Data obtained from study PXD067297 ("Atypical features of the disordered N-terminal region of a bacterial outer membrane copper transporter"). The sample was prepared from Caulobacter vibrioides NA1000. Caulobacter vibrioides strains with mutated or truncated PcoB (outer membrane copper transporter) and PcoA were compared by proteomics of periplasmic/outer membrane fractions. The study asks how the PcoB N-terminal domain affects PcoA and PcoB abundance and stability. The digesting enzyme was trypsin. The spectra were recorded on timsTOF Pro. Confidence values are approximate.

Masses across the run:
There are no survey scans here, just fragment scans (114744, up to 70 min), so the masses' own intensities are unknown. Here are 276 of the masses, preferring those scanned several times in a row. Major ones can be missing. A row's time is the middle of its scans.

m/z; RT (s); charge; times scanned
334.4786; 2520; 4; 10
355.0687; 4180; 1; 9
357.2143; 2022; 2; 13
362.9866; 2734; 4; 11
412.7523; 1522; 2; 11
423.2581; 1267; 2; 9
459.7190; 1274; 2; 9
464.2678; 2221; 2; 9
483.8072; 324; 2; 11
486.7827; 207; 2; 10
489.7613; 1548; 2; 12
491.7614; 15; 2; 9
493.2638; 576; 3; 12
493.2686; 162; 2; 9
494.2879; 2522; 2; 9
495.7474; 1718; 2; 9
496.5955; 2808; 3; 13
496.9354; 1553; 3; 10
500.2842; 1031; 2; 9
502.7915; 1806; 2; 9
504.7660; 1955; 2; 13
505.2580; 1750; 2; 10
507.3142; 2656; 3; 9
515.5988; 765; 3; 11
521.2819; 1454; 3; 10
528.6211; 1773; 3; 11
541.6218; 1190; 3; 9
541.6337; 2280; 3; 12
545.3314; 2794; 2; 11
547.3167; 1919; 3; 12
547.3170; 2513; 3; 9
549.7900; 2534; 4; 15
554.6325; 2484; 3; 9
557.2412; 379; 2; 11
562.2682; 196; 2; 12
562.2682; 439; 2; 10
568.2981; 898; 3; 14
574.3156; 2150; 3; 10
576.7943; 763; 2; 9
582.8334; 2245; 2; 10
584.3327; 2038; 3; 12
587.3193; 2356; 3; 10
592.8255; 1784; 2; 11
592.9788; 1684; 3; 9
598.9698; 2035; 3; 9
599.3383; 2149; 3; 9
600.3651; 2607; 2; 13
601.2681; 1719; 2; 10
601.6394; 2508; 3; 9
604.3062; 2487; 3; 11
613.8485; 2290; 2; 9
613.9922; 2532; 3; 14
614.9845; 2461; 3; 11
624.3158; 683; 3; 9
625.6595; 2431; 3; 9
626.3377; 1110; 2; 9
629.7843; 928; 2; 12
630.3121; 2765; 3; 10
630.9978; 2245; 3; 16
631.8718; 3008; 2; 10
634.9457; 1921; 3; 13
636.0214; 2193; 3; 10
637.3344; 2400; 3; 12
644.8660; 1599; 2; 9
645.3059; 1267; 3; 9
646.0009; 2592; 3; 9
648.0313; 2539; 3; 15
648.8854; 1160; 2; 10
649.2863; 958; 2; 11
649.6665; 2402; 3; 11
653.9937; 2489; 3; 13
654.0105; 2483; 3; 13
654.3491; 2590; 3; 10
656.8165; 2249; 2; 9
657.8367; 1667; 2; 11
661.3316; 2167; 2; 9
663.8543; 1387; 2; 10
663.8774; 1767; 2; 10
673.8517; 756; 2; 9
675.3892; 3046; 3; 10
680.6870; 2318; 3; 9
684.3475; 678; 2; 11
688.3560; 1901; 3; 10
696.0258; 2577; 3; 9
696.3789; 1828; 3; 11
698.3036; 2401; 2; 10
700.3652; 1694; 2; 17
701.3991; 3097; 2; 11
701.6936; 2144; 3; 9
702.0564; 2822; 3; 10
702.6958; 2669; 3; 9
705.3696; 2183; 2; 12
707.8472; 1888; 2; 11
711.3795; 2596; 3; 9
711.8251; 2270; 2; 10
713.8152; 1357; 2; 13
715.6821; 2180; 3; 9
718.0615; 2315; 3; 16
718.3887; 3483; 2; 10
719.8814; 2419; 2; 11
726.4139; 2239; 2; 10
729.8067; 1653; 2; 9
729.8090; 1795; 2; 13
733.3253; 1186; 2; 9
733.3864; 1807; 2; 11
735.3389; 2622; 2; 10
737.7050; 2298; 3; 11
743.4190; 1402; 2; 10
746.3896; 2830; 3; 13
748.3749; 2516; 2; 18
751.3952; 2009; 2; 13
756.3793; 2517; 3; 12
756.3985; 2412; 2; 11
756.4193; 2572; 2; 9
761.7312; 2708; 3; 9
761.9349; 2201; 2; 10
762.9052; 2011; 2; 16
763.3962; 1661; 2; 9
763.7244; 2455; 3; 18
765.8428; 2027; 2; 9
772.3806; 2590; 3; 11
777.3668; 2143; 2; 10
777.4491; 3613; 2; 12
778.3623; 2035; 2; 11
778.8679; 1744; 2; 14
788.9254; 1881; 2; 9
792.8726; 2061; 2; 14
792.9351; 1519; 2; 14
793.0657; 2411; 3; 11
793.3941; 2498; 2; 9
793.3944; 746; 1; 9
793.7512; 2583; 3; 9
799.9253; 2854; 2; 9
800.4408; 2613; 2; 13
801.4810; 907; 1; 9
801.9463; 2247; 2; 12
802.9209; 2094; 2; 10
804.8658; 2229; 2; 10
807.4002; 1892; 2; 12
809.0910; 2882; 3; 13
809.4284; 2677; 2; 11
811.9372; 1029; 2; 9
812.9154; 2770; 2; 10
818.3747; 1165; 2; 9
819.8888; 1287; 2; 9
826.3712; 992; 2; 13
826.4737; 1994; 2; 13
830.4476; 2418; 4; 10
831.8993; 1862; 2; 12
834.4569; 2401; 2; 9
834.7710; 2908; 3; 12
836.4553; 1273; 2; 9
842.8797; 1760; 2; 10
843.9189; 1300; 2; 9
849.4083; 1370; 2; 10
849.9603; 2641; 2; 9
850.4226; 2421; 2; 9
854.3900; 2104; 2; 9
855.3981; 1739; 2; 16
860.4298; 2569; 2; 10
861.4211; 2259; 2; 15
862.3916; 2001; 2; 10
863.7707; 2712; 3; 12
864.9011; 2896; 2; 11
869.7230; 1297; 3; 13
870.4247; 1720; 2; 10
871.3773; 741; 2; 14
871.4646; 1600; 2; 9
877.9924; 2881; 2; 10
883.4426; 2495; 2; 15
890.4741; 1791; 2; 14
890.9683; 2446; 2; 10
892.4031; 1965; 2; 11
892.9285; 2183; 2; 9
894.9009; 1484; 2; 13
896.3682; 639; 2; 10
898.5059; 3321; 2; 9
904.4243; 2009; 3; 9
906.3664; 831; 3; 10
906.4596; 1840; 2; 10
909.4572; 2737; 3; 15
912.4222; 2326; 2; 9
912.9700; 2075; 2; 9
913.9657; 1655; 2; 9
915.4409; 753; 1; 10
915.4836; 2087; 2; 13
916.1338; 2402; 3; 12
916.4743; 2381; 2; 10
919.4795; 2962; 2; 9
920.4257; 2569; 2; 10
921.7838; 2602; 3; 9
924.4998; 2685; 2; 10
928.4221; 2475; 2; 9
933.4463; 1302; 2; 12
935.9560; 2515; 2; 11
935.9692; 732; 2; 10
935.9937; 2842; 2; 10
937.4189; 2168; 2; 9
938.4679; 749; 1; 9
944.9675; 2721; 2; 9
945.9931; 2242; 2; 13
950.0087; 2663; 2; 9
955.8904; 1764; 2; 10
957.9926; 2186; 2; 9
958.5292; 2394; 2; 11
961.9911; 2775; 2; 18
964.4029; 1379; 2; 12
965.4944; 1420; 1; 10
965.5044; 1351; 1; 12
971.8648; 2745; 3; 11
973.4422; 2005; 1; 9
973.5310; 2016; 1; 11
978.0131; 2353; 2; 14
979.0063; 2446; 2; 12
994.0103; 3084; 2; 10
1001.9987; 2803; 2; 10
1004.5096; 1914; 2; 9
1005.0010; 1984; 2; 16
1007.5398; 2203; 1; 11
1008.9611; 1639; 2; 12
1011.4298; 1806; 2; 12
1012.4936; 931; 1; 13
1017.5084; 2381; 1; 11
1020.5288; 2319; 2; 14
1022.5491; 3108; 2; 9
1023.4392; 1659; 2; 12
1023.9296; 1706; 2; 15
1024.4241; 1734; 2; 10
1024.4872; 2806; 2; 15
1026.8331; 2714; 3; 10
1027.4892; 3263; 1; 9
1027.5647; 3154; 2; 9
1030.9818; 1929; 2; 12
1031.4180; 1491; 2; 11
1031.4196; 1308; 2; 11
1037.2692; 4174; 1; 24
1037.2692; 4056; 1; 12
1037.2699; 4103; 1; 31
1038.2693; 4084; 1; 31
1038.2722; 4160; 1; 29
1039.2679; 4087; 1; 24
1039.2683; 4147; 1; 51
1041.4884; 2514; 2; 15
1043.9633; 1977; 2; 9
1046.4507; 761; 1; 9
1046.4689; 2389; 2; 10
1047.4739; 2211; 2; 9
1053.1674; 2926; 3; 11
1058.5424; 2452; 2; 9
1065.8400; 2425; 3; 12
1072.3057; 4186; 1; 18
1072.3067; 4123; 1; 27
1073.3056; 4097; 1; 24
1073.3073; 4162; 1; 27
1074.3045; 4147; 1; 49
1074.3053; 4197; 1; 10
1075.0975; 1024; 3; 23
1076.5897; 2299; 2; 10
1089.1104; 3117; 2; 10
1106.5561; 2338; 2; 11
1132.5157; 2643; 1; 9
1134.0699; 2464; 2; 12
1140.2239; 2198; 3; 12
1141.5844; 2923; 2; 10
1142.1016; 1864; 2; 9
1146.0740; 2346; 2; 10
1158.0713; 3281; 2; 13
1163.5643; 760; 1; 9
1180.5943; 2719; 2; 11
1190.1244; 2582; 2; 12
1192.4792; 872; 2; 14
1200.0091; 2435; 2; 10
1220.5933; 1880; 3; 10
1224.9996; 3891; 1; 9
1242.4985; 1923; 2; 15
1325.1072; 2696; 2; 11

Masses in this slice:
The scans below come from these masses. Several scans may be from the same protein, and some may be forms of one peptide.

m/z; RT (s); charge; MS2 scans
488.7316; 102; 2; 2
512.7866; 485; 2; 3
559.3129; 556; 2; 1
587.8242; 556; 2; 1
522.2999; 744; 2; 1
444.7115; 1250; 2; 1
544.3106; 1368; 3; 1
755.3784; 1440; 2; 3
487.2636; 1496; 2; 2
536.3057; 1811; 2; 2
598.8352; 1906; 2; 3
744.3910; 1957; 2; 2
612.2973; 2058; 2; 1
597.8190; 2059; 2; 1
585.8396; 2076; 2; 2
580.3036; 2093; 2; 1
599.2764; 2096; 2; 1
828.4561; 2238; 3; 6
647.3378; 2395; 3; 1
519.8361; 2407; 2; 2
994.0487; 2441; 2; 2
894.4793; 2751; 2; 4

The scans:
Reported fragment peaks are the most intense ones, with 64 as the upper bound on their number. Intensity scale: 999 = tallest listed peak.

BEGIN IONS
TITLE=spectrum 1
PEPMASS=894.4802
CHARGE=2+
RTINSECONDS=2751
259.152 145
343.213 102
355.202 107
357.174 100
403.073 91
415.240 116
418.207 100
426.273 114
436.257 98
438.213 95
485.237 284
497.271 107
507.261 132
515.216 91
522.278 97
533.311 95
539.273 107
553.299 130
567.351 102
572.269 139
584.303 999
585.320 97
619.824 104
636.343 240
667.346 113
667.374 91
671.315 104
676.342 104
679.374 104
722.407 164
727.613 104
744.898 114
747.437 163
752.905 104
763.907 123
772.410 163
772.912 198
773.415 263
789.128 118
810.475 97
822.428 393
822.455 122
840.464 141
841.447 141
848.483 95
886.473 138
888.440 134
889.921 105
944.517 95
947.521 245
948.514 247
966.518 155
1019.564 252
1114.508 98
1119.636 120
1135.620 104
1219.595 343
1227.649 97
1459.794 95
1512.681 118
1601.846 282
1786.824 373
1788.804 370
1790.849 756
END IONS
Peptide call: GLGDAAVPATIPAPVEAAPA (more likely than not)
Marked peaks: 357.17 [int(LGDA)]; 485.24 [b6]; 539.27 [y6-H2O]; 584.30 [b7]; 636.34 [y7-H2O]; 822.43 [y9]; 948.51 [b11-H2O]; 966.52 [b11]; 1459.79 [b16]; 1601.85 [b18]

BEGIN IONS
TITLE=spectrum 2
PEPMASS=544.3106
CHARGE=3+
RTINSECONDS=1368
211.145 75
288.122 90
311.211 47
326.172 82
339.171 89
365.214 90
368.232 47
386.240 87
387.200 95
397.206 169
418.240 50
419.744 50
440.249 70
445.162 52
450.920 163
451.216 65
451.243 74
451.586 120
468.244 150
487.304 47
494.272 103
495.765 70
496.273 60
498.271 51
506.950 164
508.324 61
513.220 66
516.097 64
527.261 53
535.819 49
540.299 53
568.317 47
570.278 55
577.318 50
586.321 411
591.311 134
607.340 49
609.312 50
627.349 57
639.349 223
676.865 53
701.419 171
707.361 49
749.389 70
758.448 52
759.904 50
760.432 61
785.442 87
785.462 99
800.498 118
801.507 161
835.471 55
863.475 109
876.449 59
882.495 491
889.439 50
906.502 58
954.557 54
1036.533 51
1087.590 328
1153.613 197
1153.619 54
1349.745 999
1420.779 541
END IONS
Peptide call: IPAPVEAAPAKAEAAPK (almost certain)
Marked peaks: 211.15 [b2]; 326.17 [int(PVE)]; 386.24 [y4]; 397.21 [int(APVE)]; 468.24 [int(PVEAA)]; 568.32 [y6-H2O]; 577.32 [y12²⁺]; 586.32 [y6]; 607.34 [b6]; 785.44 [y8]; 882.50 [y9]; 1153.62 [y12]; 1349.75 [y14]; 1420.78 [y15]

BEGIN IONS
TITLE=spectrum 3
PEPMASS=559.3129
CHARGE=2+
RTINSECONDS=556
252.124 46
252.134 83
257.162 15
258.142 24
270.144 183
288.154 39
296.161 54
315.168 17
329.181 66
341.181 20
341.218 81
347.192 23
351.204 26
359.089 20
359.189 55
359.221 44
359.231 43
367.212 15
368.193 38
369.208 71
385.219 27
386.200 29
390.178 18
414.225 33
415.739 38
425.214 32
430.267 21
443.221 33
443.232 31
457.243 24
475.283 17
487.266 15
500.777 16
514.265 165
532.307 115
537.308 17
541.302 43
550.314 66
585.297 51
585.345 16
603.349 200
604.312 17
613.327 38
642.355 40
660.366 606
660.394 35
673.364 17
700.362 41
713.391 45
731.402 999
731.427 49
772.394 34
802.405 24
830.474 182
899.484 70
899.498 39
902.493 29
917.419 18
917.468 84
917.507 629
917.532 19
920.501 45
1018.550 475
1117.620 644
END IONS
Peptide call: VTSVAGAGKEAK (almost certain)
Marked peaks: 257.16 [int(AGK)]; 258.14 [int(KE)]; 270.14 [b3-H2O]; 288.15 [b3]; 315.17 [int(GKE)]; 329.18 [y3-H2O]; 347.19 [y3]; 359.19 [int(TSVA)]; 369.21 [b4-H2O]; 386.20 [int(AGKE)]; 415.74 [y9²⁺]; 475.28 [y4]; 500.78 [y11-H2O²⁺]; 532.31 [y5]; 603.35 [y6]; 642.36 [y7-H2O]; 660.37 [y7]; 713.39 [y8-H2O]; 731.40 [y8]; 830.47 [y9]; 899.50 [y10-H2O]; 917.51 [y10]; 1018.55 [y11]; 1117.62 [precursor]

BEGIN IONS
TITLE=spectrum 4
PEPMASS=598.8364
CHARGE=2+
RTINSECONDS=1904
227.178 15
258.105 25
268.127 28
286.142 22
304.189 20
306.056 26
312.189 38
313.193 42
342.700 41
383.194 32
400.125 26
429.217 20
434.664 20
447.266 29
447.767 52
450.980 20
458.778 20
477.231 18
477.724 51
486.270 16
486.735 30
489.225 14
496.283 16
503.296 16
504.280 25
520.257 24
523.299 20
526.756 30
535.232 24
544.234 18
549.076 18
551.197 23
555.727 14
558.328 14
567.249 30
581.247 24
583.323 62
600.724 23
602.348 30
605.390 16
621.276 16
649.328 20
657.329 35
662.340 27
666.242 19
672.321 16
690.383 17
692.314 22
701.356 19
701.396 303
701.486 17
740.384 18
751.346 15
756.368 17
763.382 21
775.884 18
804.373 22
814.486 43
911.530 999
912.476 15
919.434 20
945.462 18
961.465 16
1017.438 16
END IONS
Peptide call: no peptide assigned

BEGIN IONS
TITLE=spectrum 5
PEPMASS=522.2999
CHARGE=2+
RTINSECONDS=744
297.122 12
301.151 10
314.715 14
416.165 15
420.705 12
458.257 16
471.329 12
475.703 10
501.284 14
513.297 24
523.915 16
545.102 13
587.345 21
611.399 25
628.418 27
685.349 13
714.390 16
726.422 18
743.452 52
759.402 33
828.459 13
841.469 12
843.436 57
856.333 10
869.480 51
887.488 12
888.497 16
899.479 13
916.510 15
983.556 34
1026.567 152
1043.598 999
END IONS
Peptide call: KGDDALLRR (highly likely)
Marked peaks: 301.15 [b3]; 314.72 [y5²⁺]; 458.26 [y8²⁺]; 513.30 [precursor-H2O²⁺]; 611.40 [y5-NH3]; 628.42 [y5]; 726.42 [y6-NH3]; 743.45 [y6]; 869.48 [b8]; 1043.60 [precursor]

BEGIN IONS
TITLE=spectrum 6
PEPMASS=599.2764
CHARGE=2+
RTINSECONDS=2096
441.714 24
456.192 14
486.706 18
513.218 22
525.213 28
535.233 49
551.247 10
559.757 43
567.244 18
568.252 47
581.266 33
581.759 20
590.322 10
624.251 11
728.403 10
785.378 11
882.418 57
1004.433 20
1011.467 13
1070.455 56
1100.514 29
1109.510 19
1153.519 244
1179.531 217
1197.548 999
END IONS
Peptide call: WEGTIDLTPK and a calcium ion in place of two protons (+37.947 Da), position not fixed by the fragments (about even)
Marked peaks: 441.71 [y8²⁺]; 456.19 [b4-H2O]; 882.42 [y8]; 1011.47 [y9]; 1197.55 [precursor]

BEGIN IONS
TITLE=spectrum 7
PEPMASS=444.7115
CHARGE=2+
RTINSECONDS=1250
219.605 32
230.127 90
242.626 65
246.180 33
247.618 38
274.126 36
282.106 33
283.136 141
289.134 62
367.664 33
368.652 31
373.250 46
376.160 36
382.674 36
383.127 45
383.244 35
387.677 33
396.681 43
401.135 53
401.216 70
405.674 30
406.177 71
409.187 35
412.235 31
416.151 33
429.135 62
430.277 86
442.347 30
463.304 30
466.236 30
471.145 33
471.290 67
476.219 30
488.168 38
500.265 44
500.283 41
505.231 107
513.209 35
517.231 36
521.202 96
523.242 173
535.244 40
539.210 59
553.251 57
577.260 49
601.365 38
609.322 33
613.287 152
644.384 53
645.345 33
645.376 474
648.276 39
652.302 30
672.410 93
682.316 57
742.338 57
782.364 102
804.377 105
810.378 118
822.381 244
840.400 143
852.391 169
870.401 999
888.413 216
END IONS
Peptide call: unknown

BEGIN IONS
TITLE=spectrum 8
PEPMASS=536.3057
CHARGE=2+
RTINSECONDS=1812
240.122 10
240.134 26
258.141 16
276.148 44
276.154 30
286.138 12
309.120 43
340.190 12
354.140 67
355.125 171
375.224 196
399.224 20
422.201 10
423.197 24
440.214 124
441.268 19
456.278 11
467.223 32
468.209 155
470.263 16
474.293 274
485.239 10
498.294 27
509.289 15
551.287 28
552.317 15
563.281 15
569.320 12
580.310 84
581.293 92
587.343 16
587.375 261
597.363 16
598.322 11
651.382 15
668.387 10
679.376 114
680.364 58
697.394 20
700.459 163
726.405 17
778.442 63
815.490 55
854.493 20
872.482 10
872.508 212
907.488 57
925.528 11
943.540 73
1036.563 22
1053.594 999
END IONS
Peptide call: QAGDLLVVEK (almost certain)
Marked peaks: 258.14 [y2-H2O]; 276.15 [y2]; 286.14 [int(GDL)]; 354.14 [b4-H2O]; 355.13 [b4-NH3]; 375.22 [y3]; 399.22 [int(GDLL)]; 441.27 [int(DLLV)]; 456.28 [y4-H2O]; 467.22 [b5-H2O]; 468.21 [b5-NH3]; 474.29 [y4]; 485.24 [b5]; 580.31 [b6-H2O]; 581.29 [b6-NH3]; 587.38 [y5]; 598.32 [b6]; 679.38 [b7-H2O]; 680.36 [b7-NH3]; 697.39 [b7]; 700.46 [y6]; 778.44 [b8-H2O]; 815.49 [y7]; 854.49 [y8-H2O]; 872.51 [y8]; 907.49 [b9-H2O]; 925.53 [y9-H2O]; 943.54 [y9]

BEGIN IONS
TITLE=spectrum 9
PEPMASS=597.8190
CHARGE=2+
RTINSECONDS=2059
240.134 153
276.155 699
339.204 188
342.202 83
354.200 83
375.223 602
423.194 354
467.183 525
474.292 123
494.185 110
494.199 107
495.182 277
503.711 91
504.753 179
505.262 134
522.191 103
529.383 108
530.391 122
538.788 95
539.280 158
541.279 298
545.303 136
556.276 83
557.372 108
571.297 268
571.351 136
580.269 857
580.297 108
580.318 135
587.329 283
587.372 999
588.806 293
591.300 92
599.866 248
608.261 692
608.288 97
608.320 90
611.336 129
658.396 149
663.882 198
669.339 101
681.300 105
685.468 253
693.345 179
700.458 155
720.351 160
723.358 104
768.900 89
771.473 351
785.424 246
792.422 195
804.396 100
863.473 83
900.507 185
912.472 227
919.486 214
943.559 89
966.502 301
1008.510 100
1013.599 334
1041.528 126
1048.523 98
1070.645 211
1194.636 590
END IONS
Relative to scan 8, this peptide measures about 123.03 Da heavier. The peaks in common include scan 8's y2, y3, y4, y5 and y6. Shifted by that mass: that scan's b5 to 608.26 (b6 here).
Peptide call: VQAGDLLVVEK plus an aluminium ion in place of three protons (+23.958 Da), site not determined (highly likely)
Marked peaks: 276.16 [y2]; 375.22 [y3]; 467.18 [a5]; 474.29 [y4]; 495.18 [b5]; 539.28 [y10-H2O²⁺]; 580.27 [a6]; 587.37 [y5]; 588.81 [precursor-H2O²⁺]; 608.26 [b6]; 700.46 [y6]; 919.49 [b9]; 1048.52 [b10]; 1194.64 [precursor]

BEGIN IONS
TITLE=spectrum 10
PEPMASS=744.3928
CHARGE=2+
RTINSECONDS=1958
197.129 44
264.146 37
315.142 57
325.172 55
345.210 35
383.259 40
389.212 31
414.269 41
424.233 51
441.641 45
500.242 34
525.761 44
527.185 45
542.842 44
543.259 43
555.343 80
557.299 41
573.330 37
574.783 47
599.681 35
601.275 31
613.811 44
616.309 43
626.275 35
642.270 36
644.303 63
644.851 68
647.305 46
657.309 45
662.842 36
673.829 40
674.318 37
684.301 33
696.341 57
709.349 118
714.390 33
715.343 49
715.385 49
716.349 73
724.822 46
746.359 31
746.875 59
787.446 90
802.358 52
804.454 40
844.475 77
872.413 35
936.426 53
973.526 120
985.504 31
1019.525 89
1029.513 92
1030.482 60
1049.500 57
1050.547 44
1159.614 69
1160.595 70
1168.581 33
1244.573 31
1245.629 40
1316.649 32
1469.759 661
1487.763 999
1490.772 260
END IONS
Peptide call: EAKWEGTIDLTPK (highly likely)
Marked peaks: 345.21 [y3]; 573.33 [y5]; 613.81 [b11-H2O²⁺]; 616.31 [a5]; 644.30 [b5]; 684.30 [b6-NH3]; 787.45 [y7]; 802.36 [b7]; 844.48 [y8]; 973.53 [y9]; 1030.48 [b9]; 1159.61 [y10]; 1487.76 [precursor]

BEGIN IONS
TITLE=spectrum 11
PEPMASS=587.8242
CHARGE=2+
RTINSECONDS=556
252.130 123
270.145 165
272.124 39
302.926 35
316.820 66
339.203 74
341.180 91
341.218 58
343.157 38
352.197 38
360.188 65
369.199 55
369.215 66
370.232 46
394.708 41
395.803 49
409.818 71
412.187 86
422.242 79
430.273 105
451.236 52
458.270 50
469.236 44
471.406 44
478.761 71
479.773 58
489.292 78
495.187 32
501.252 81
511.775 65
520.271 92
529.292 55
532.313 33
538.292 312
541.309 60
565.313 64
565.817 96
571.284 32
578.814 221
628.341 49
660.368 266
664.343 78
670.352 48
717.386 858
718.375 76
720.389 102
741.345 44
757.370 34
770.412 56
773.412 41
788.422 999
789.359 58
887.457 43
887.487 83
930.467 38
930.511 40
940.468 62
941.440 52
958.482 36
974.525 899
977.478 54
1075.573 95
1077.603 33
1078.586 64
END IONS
Compared with scan 3, this peptide measures about 57.02 Da heavier. Shifted by that mass: scan 3's y4 to 532.31, y6 to 660.37, y7 to 717.39, y8 to 788.42, y9 to 887.49.
Peptide call: VTSVAGAGK(+57.02)EAK (more likely than not)
Marked peaks: 270.15 [b3-H2O]; 369.22 [b4-H2O]; 458.27 [b5]; 478.76 [y10-H2O²⁺]; 529.29 [y11-H2O²⁺]; 532.31 [y4]; 538.29 [y11²⁺]; 578.81 [precursor-H2O²⁺]; 660.37 [y6]; 717.39 [y7]; 770.41 [y8-H2O]; 788.42 [y8]; 887.49 [y9]; 940.47 [b10-NH3]; 974.53 [y10]; 1075.57 [y11]

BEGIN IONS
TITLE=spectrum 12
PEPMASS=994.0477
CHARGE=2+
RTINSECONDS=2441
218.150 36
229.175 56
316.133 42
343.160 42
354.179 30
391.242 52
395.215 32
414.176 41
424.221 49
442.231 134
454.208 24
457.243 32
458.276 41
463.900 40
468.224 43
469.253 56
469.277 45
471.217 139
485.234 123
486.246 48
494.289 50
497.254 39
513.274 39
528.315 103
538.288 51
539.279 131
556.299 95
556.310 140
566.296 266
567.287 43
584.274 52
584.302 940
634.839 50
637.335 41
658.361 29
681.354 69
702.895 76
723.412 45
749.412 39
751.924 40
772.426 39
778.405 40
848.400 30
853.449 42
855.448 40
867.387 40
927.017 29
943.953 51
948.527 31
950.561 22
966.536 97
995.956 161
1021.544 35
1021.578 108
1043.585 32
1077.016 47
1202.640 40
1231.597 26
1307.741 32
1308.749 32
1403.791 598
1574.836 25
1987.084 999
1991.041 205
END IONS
Peptide call: GLGDAAVPATIPAPVEAAPAKA (highly likely)
Marked peaks: 218.15 [y2]; 343.16 [b4]; 457.24 [a6]; 485.23 [b6]; 528.32 [y6]; 556.31 [a7]; 566.30 [b7-H2O]; 584.30 [b7]; 681.35 [b8]; 751.92 [y16²⁺]; 853.45 [b10]; 948.53 [b11-H2O]; 966.54 [b11]; 1021.58 [y11]; 1403.79 [y15]; 1987.08 [precursor]

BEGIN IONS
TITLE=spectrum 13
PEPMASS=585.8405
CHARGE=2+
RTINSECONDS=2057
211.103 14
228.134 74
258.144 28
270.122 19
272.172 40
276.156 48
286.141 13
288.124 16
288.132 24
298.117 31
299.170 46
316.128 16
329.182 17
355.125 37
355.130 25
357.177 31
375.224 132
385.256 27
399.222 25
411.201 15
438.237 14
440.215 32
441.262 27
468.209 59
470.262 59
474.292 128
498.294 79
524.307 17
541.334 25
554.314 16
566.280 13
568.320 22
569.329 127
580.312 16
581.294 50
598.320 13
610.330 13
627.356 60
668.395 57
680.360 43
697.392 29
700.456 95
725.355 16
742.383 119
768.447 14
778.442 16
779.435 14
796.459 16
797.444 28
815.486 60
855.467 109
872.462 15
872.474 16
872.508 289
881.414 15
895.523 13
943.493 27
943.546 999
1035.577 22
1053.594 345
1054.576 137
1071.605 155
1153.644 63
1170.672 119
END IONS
Against scan 9, the neutral mass is about 23.96 Da lighter. The peaks in common include that scan's y2, y3, y4 and y6. Shifted by that mass: scan 9's b9 to 895.52.
Peptide call: VQAGDLLVVEK (almost certain)
Marked peaks: 228.13 [b2]; 258.14 [y2-H2O]; 276.16 [y2]; 286.14 [int(GDL)]; 299.17 [b3]; 357.18 [int(AGDL)]; 375.22 [y3]; 399.22 [int(GDLL)]; 474.29 [y4]; 680.36 [b7-NH3]; 697.39 [b7]; 700.46 [y6]; 778.44 [b8-H2O]; 779.44 [b8-NH3]; 796.46 [b8]; 815.49 [y7]; 872.51 [y8]; 895.52 [b9]; 943.55 [y9]; 1053.59 [y10-H2O]; 1054.58 [y10-NH3]; 1071.61 [y10]; 1170.67 [precursor]
Looks chimeric with: EWLDQNLPR (2+), giving 272.17 [y2]; 316.13 [b2]; 385.26 [y3]; 627.36 [y5]; 742.38 [y6]; 855.47 [y7]

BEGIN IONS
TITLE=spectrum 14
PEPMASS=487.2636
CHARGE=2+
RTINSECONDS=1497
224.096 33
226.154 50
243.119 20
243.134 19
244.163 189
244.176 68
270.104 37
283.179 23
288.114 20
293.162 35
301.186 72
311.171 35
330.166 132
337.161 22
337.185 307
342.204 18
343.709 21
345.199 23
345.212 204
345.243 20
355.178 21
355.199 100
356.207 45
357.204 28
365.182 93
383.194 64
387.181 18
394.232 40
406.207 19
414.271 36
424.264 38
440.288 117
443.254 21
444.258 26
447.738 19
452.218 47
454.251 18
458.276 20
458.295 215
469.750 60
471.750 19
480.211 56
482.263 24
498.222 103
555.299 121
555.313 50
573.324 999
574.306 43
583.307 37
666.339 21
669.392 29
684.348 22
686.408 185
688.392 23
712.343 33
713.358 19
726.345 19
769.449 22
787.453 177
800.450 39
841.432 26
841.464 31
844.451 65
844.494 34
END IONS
Relative to scan 10, this peptide measures about 514.26 Da lighter. Shared peaks include scan 10's y3, y5 and y7.
Peptide call: EGTIDLTPK (almost certain)
Marked peaks: 226.15 [y2-H2O]; 244.16 [y2]; 270.10 [b3-H2O]; 288.11 [b3]; 330.17 [int(TID)]; 342.20 [int(IDL)]; 343.71 [y6²⁺]; 345.21 [y3]; 383.19 [b4-H2O]; 394.23 [y7²⁺]; 440.29 [y4-H2O]; 458.30 [y4]; 498.22 [b5-H2O]; 555.31 [y5-H2O]; 573.32 [y5]; 669.39 [y6-NH3]; 686.41 [y6]; 712.34 [b7-H2O]; 769.45 [y7-H2O]; 787.45 [y7]

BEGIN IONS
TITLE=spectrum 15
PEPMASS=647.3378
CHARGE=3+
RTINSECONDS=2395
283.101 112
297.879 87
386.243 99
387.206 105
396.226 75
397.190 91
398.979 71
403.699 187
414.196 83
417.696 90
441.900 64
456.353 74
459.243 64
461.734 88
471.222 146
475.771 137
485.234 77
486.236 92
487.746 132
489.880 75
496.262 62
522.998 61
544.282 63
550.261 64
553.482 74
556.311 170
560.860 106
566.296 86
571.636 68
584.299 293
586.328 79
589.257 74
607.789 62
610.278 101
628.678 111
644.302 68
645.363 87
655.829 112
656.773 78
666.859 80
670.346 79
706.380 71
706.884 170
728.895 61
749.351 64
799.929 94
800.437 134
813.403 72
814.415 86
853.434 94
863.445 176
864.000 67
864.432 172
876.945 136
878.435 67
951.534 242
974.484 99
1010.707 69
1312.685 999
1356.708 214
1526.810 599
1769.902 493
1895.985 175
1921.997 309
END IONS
Peptide call: GLGDAAVPATIPAPVEAAPAK with an aluminium ion in place of three protons (+23.958 Da) (unlocalised) (about even)
Marked peaks: 386.24 [y4]; 403.70 [y8²⁺]; 414.20 [b5]; 485.23 [b6]; 487.75 [y10²⁺]; 544.28 [y11²⁺]; 566.30 [b7-H2O]; 584.30 [b7]; 589.26 [int(PAPVE(+23.96)A)]; 610.28 [y6]; 670.35 [y14-NH3²⁺]; 853.43 [b10]; 876.95 [y19-NH3²⁺]; 974.48 [y10]; 1356.71 [y14]; 1526.81 [y16]; 1769.90 [y19]

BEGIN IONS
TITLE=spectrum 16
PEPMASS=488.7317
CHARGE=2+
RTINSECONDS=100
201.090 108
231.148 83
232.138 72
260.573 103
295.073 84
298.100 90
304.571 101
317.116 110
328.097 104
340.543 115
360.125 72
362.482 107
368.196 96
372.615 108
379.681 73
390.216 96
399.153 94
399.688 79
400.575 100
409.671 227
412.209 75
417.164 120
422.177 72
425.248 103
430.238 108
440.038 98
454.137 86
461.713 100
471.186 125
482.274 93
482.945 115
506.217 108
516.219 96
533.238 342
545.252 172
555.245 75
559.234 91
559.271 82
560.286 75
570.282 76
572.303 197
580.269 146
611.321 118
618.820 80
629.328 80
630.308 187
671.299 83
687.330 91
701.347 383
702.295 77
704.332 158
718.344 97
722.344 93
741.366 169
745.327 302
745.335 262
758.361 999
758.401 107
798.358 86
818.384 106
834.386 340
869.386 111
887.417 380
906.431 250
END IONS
Peptide call: AAAKTEEGEA (almost certain)
Marked peaks: 201.09 [y2-H2O]; 379.68 [b8²⁺]; 417.16 [int(TEEG)]; 425.25 [b5-H2O]; 572.30 [b6]; 701.35 [b7]; 745.34 [y7-H2O]; 758.36 [b8]; 834.39 [y8]; 869.39 [b9-H2O]; 887.42 [b9]

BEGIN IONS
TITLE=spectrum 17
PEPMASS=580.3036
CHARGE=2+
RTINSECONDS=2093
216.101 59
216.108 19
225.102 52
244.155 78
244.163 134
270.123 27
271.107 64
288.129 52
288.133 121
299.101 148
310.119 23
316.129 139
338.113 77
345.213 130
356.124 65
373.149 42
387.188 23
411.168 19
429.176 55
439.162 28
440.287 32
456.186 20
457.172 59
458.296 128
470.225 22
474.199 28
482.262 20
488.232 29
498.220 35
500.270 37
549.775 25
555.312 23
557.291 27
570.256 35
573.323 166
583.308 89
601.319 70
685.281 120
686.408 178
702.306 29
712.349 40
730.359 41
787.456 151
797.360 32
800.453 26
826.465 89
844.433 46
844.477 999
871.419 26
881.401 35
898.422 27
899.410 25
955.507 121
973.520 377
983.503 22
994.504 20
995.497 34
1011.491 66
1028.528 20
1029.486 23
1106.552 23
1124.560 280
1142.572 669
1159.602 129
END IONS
Relative to scan 14, the neutral mass is about 186.08 Da heavier. Recurring here: that scan's y2, y3, y4, y5, y6 and y7. Shifted by that mass: scan 14's b3 to 474.20 (b4 here).
Peptide call: WEGTIDLTPK (almost certain)
Marked peaks: 244.16 [y2]; 288.13 [a2]; 316.13 [b2]; 345.21 [y3]; 373.15 [b3]; 387.19 [int(GTID)]; 440.29 [y4-H2O]; 456.19 [b4-H2O]; 458.30 [y4]; 474.20 [b4]; 555.31 [y5-H2O]; 573.32 [y5]; 686.41 [y6]; 702.31 [b6]; 787.46 [y7]; 826.47 [y8-H2O]; 844.48 [y8]; 898.42 [b8-H2O]; 955.51 [y9-H2O]; 973.52 [y9]; 1159.60 [precursor]

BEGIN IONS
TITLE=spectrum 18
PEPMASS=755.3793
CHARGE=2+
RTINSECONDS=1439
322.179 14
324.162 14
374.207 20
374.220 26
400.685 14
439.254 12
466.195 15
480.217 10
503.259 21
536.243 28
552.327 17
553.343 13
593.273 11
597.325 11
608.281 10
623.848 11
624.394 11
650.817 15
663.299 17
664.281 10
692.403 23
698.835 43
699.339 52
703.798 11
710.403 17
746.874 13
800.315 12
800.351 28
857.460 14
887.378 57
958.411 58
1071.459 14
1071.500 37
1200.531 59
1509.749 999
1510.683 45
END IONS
Peptide call: LPVELASHC(+57.02)EAAGR (almost certain)
Marked peaks: 374.22 [y4]; 439.25 [b4]; 503.26 [y5]; 536.24 [y10²⁺]; 597.33 [int(PVELAS)]; 663.30 [y6]; 692.40 [b7-H2O]; 698.84 [y13²⁺]; 699.34 [y13²⁺ iso1]; 710.40 [b7]; 746.87 [precursor-NH3²⁺]; 800.35 [y7]; 887.38 [y8]; 958.41 [y9]; 1071.50 [y10]; 1200.53 [y11]; 1509.75 [precursor]

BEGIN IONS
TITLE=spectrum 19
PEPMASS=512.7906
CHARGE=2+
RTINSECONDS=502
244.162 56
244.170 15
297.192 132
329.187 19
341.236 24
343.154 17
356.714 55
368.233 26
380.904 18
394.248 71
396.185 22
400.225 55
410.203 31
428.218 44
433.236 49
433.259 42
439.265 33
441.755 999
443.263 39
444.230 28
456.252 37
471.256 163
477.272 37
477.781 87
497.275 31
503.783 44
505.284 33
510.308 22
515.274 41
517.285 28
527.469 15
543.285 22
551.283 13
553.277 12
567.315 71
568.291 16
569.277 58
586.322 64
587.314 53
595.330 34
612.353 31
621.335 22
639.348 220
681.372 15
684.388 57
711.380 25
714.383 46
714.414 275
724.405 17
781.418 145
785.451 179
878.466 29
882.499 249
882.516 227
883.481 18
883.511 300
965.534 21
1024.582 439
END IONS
Compared with scan 2, this peptide measures about 606.34 Da lighter. Shared peaks include scan 2's y6, y8 and y9.
Peptide call: AAPAKAEAAPK (almost certain)
Marked peaks: 244.16 [y2]; 297.19 [y3-H2O]; 433.24 [y9-NH3²⁺]; 439.27 [b5]; 441.76 [y9²⁺]; 477.27 [y10²⁺]; 497.28 [y5-H2O]; 503.78 [precursor-H2O²⁺]; 510.31 [b6]; 515.27 [y5]; 586.32 [y6]; 621.34 [b7-H2O]; 639.35 [b7]; 714.41 [y7]; 781.42 [b9]; 785.45 [y8]; 878.47 [b10]; 882.50 [y9]; 1024.58 [precursor]

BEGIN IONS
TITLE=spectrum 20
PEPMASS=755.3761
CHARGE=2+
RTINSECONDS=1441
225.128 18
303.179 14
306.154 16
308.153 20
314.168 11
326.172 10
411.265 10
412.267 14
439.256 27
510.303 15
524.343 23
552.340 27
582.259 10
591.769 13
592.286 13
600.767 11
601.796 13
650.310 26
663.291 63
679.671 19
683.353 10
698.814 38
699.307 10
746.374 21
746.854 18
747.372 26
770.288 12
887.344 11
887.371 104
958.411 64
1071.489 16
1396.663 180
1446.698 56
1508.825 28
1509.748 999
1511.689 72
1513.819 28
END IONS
Same precursor as scan 18 and at about the same time. The peaks in common include that scan's b4, y6, y8, y9 and y10.
Peptide call: LPVELASHC(+57.02)EAAGR (almost certain)
Marked peaks: 303.18 [y3]; 326.17 [int(PVE)]; 439.26 [b4]; 524.34 [a5]; 552.34 [b5]; 591.77 [y11-H2O²⁺]; 600.77 [y11²⁺]; 650.31 [y12²⁺]; 663.29 [y6]; 746.37 [precursor-H2O²⁺]; 746.85 [precursor-NH3²⁺]; 887.37 [y8]; 958.41 [y9]; 1071.49 [y10]; 1396.66 [y13]; 1509.75 [precursor]

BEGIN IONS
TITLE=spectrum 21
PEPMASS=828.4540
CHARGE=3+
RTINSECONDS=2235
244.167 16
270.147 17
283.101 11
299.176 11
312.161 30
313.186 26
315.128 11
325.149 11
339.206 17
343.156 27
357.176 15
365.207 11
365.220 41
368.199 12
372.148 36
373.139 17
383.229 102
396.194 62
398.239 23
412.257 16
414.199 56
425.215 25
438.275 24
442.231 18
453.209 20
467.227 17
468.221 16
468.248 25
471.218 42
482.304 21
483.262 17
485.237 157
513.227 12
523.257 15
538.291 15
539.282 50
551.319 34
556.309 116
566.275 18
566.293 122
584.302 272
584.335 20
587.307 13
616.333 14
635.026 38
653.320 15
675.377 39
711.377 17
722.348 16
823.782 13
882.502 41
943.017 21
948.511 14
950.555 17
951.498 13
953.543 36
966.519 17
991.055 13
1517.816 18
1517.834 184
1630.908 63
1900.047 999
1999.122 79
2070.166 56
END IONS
Relative to scan 12, this peptide measures about 496.26 Da heavier. The peaks in common include that scan's b4, b6, b7 and b11. Moved by the same mass: that scan's y11 to 1517.83 (y16 here), y15 to 1900.05 (y20 here).
Peptide call: GLGDAAVPATIPAPVEAAPAKAEAAPK (highly likely)
Marked peaks: 244.17 [y2]; 270.15 [int(PAT)]; 315.13 [int(GDAA)]; 325.15 [b4-H2O]; 339.21 [int(AAVP)]; 343.16 [b4]; 357.18 [int(LGDA)]; 365.22 [int(PAPV)]; 383.23 [int(PATI)]; 396.19 [b5-H2O]; 414.20 [b5]; 467.23 [b6-H2O]; 468.25 [int(PVEAA)]; 485.24 [b6]; 551.32 [int(PATIPA)]; 556.31 [a7]; 566.29 [b7-H2O]; 584.30 [b7]; 675.38 [y14²⁺]; 882.50 [y9]; 948.51 [b11-H2O]; 953.54 [y10]; 966.52 [b11]; 991.06 [y21-H2O²⁺]; 1517.83 [y16]; 1630.91 [y17]; 1900.05 [y20]; 1999.12 [y21]; 2070.17 [y22]

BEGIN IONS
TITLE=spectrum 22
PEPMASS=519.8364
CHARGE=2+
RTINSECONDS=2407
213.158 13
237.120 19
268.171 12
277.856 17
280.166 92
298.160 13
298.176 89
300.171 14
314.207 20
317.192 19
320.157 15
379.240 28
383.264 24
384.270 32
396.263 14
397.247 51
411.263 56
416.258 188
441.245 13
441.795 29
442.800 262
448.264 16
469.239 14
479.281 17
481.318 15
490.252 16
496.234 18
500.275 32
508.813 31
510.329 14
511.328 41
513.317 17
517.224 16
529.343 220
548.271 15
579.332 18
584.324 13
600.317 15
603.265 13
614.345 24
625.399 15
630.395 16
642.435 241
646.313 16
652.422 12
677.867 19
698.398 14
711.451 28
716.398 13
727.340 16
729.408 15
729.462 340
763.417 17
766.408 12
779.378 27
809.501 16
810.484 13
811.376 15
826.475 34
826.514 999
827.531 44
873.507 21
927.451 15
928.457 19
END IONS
Peptide call: VLPSLIVAAR (almost certain)
Marked peaks: 213.16 [b2]; 280.17 [int(LPS-H2O)]; 298.18 [int(LPS)]; 300.17 [y3-NH3]; 314.21 [int(SLI)]; 317.19 [y3]; 379.24 [b4-H2O]; 397.25 [b4]; 411.26 [int(LPSL)]; 416.26 [y4]; 510.33 [b5]; 511.33 [precursor-NH3²⁺]; 529.34 [y5]; 625.40 [y6-NH3]; 642.44 [y6]; 711.45 [y7-H2O]; 729.46 [y7]; 809.50 [y8-NH3]; 826.51 [y8]

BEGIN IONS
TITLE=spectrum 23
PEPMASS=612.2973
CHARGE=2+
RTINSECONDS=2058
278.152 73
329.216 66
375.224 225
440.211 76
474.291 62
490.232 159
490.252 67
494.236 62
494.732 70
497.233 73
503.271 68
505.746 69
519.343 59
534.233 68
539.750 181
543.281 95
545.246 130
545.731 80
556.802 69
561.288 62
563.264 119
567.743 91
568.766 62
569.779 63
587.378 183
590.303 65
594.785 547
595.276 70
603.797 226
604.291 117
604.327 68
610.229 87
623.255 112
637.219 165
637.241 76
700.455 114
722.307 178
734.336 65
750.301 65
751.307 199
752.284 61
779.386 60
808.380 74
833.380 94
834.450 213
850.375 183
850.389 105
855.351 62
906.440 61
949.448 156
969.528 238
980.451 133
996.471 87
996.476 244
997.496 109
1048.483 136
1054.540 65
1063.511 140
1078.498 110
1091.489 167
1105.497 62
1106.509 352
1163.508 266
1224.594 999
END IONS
Compared with scan 13, this peptide measures about 52.91 Da heavier. Shared peaks include scan 13's y3, y4 and y6. Moved by the same mass: that scan's b7 to 750.30, y9 to 996.47.
Peptide call: VQAGDLLVVEK plus an iron(III) ion in place of three protons (+52.911 Da), site not determined (highly likely)
Marked peaks: 375.22 [y3]; 474.29 [y4]; 587.38 [y5]; 637.22 [b6]; 700.46 [y6]; 722.31 [a7]; 750.30 [b7]; 850.39 [y7-H2O]; 996.47 [y9]; 1106.51 [y10-H2O]

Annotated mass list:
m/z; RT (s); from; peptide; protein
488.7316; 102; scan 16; AAAKTEEGEA; rplU
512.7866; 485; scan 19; AAPAKAEAAPK; rplU
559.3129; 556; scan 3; VTSVAGAGKEAK; rplU
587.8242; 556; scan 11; VTSVAGAGK(+57.02)EAK (uncertain); rplU, if the peptide is right
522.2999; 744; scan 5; KGDDALLRR; lpxI
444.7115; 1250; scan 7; unknown; -
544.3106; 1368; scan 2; IPAPVEAAPAKAEAAPK; rplU
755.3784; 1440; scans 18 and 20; LPVELASHC(+57.02)EAAGR; lpxI
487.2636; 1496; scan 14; EGTIDLTPK; rplU
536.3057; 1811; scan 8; QAGDLLVVEK; rplU
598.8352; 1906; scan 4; unknown; -
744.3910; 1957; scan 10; EAKWEGTIDLTPK; rplU
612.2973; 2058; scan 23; VQAGDLLVVEK and an iron(III) ion in place of three protons (+52.911 Da), position not fixed by the fragments; rplU
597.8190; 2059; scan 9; VQAGDLLVVEK plus an aluminium ion in place of three protons (+23.958 Da), site not determined; rplU
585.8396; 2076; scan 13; VQAGDLLVVEK; rplU
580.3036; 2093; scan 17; WEGTIDLTPK; rplU
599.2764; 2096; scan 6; WEGTIDLTPK with a calcium ion in place of two protons (+37.947 Da) (unlocalised) (only a guess); rplU, if the peptide is right
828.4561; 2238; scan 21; GLGDAAVPATIPAPVEAAPAKAEAAPK; rplU
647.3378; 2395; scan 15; GLGDAAVPATIPAPVEAAPAK, carrying an aluminium ion in place of three protons (+23.958 Da) at an undetermined site (only a guess); rplU, if the peptide is right
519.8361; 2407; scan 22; VLPSLIVAAR; lpxI
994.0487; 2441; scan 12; GLGDAAVPATIPAPVEAAPAKA; rplU
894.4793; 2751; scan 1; GLGDAAVPATIPAPVEAAPA (uncertain); rplU, if the peptide is right

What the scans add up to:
- Scans 2, 3, 8, 9, 10, 12, 13, 14, 16, 17, 19, 21 and 23: 11 peptides of Large ribosomal subunit protein bL21 (rplU, Q9ABB2). These scans cover residues 14-24, 98-119, 128-154 and 162-171 of its 171 residues. Scans 1, 6, 11 and 15 may belong here too.
- Scans 5, 18, 20 and 22: 3 peptides of UDP-2,3-diacylglucosamine pyrophosphatase LpxI (lpxI, Q9A716). These scans cover residues 13-26 and 92-110 of its 280 residues.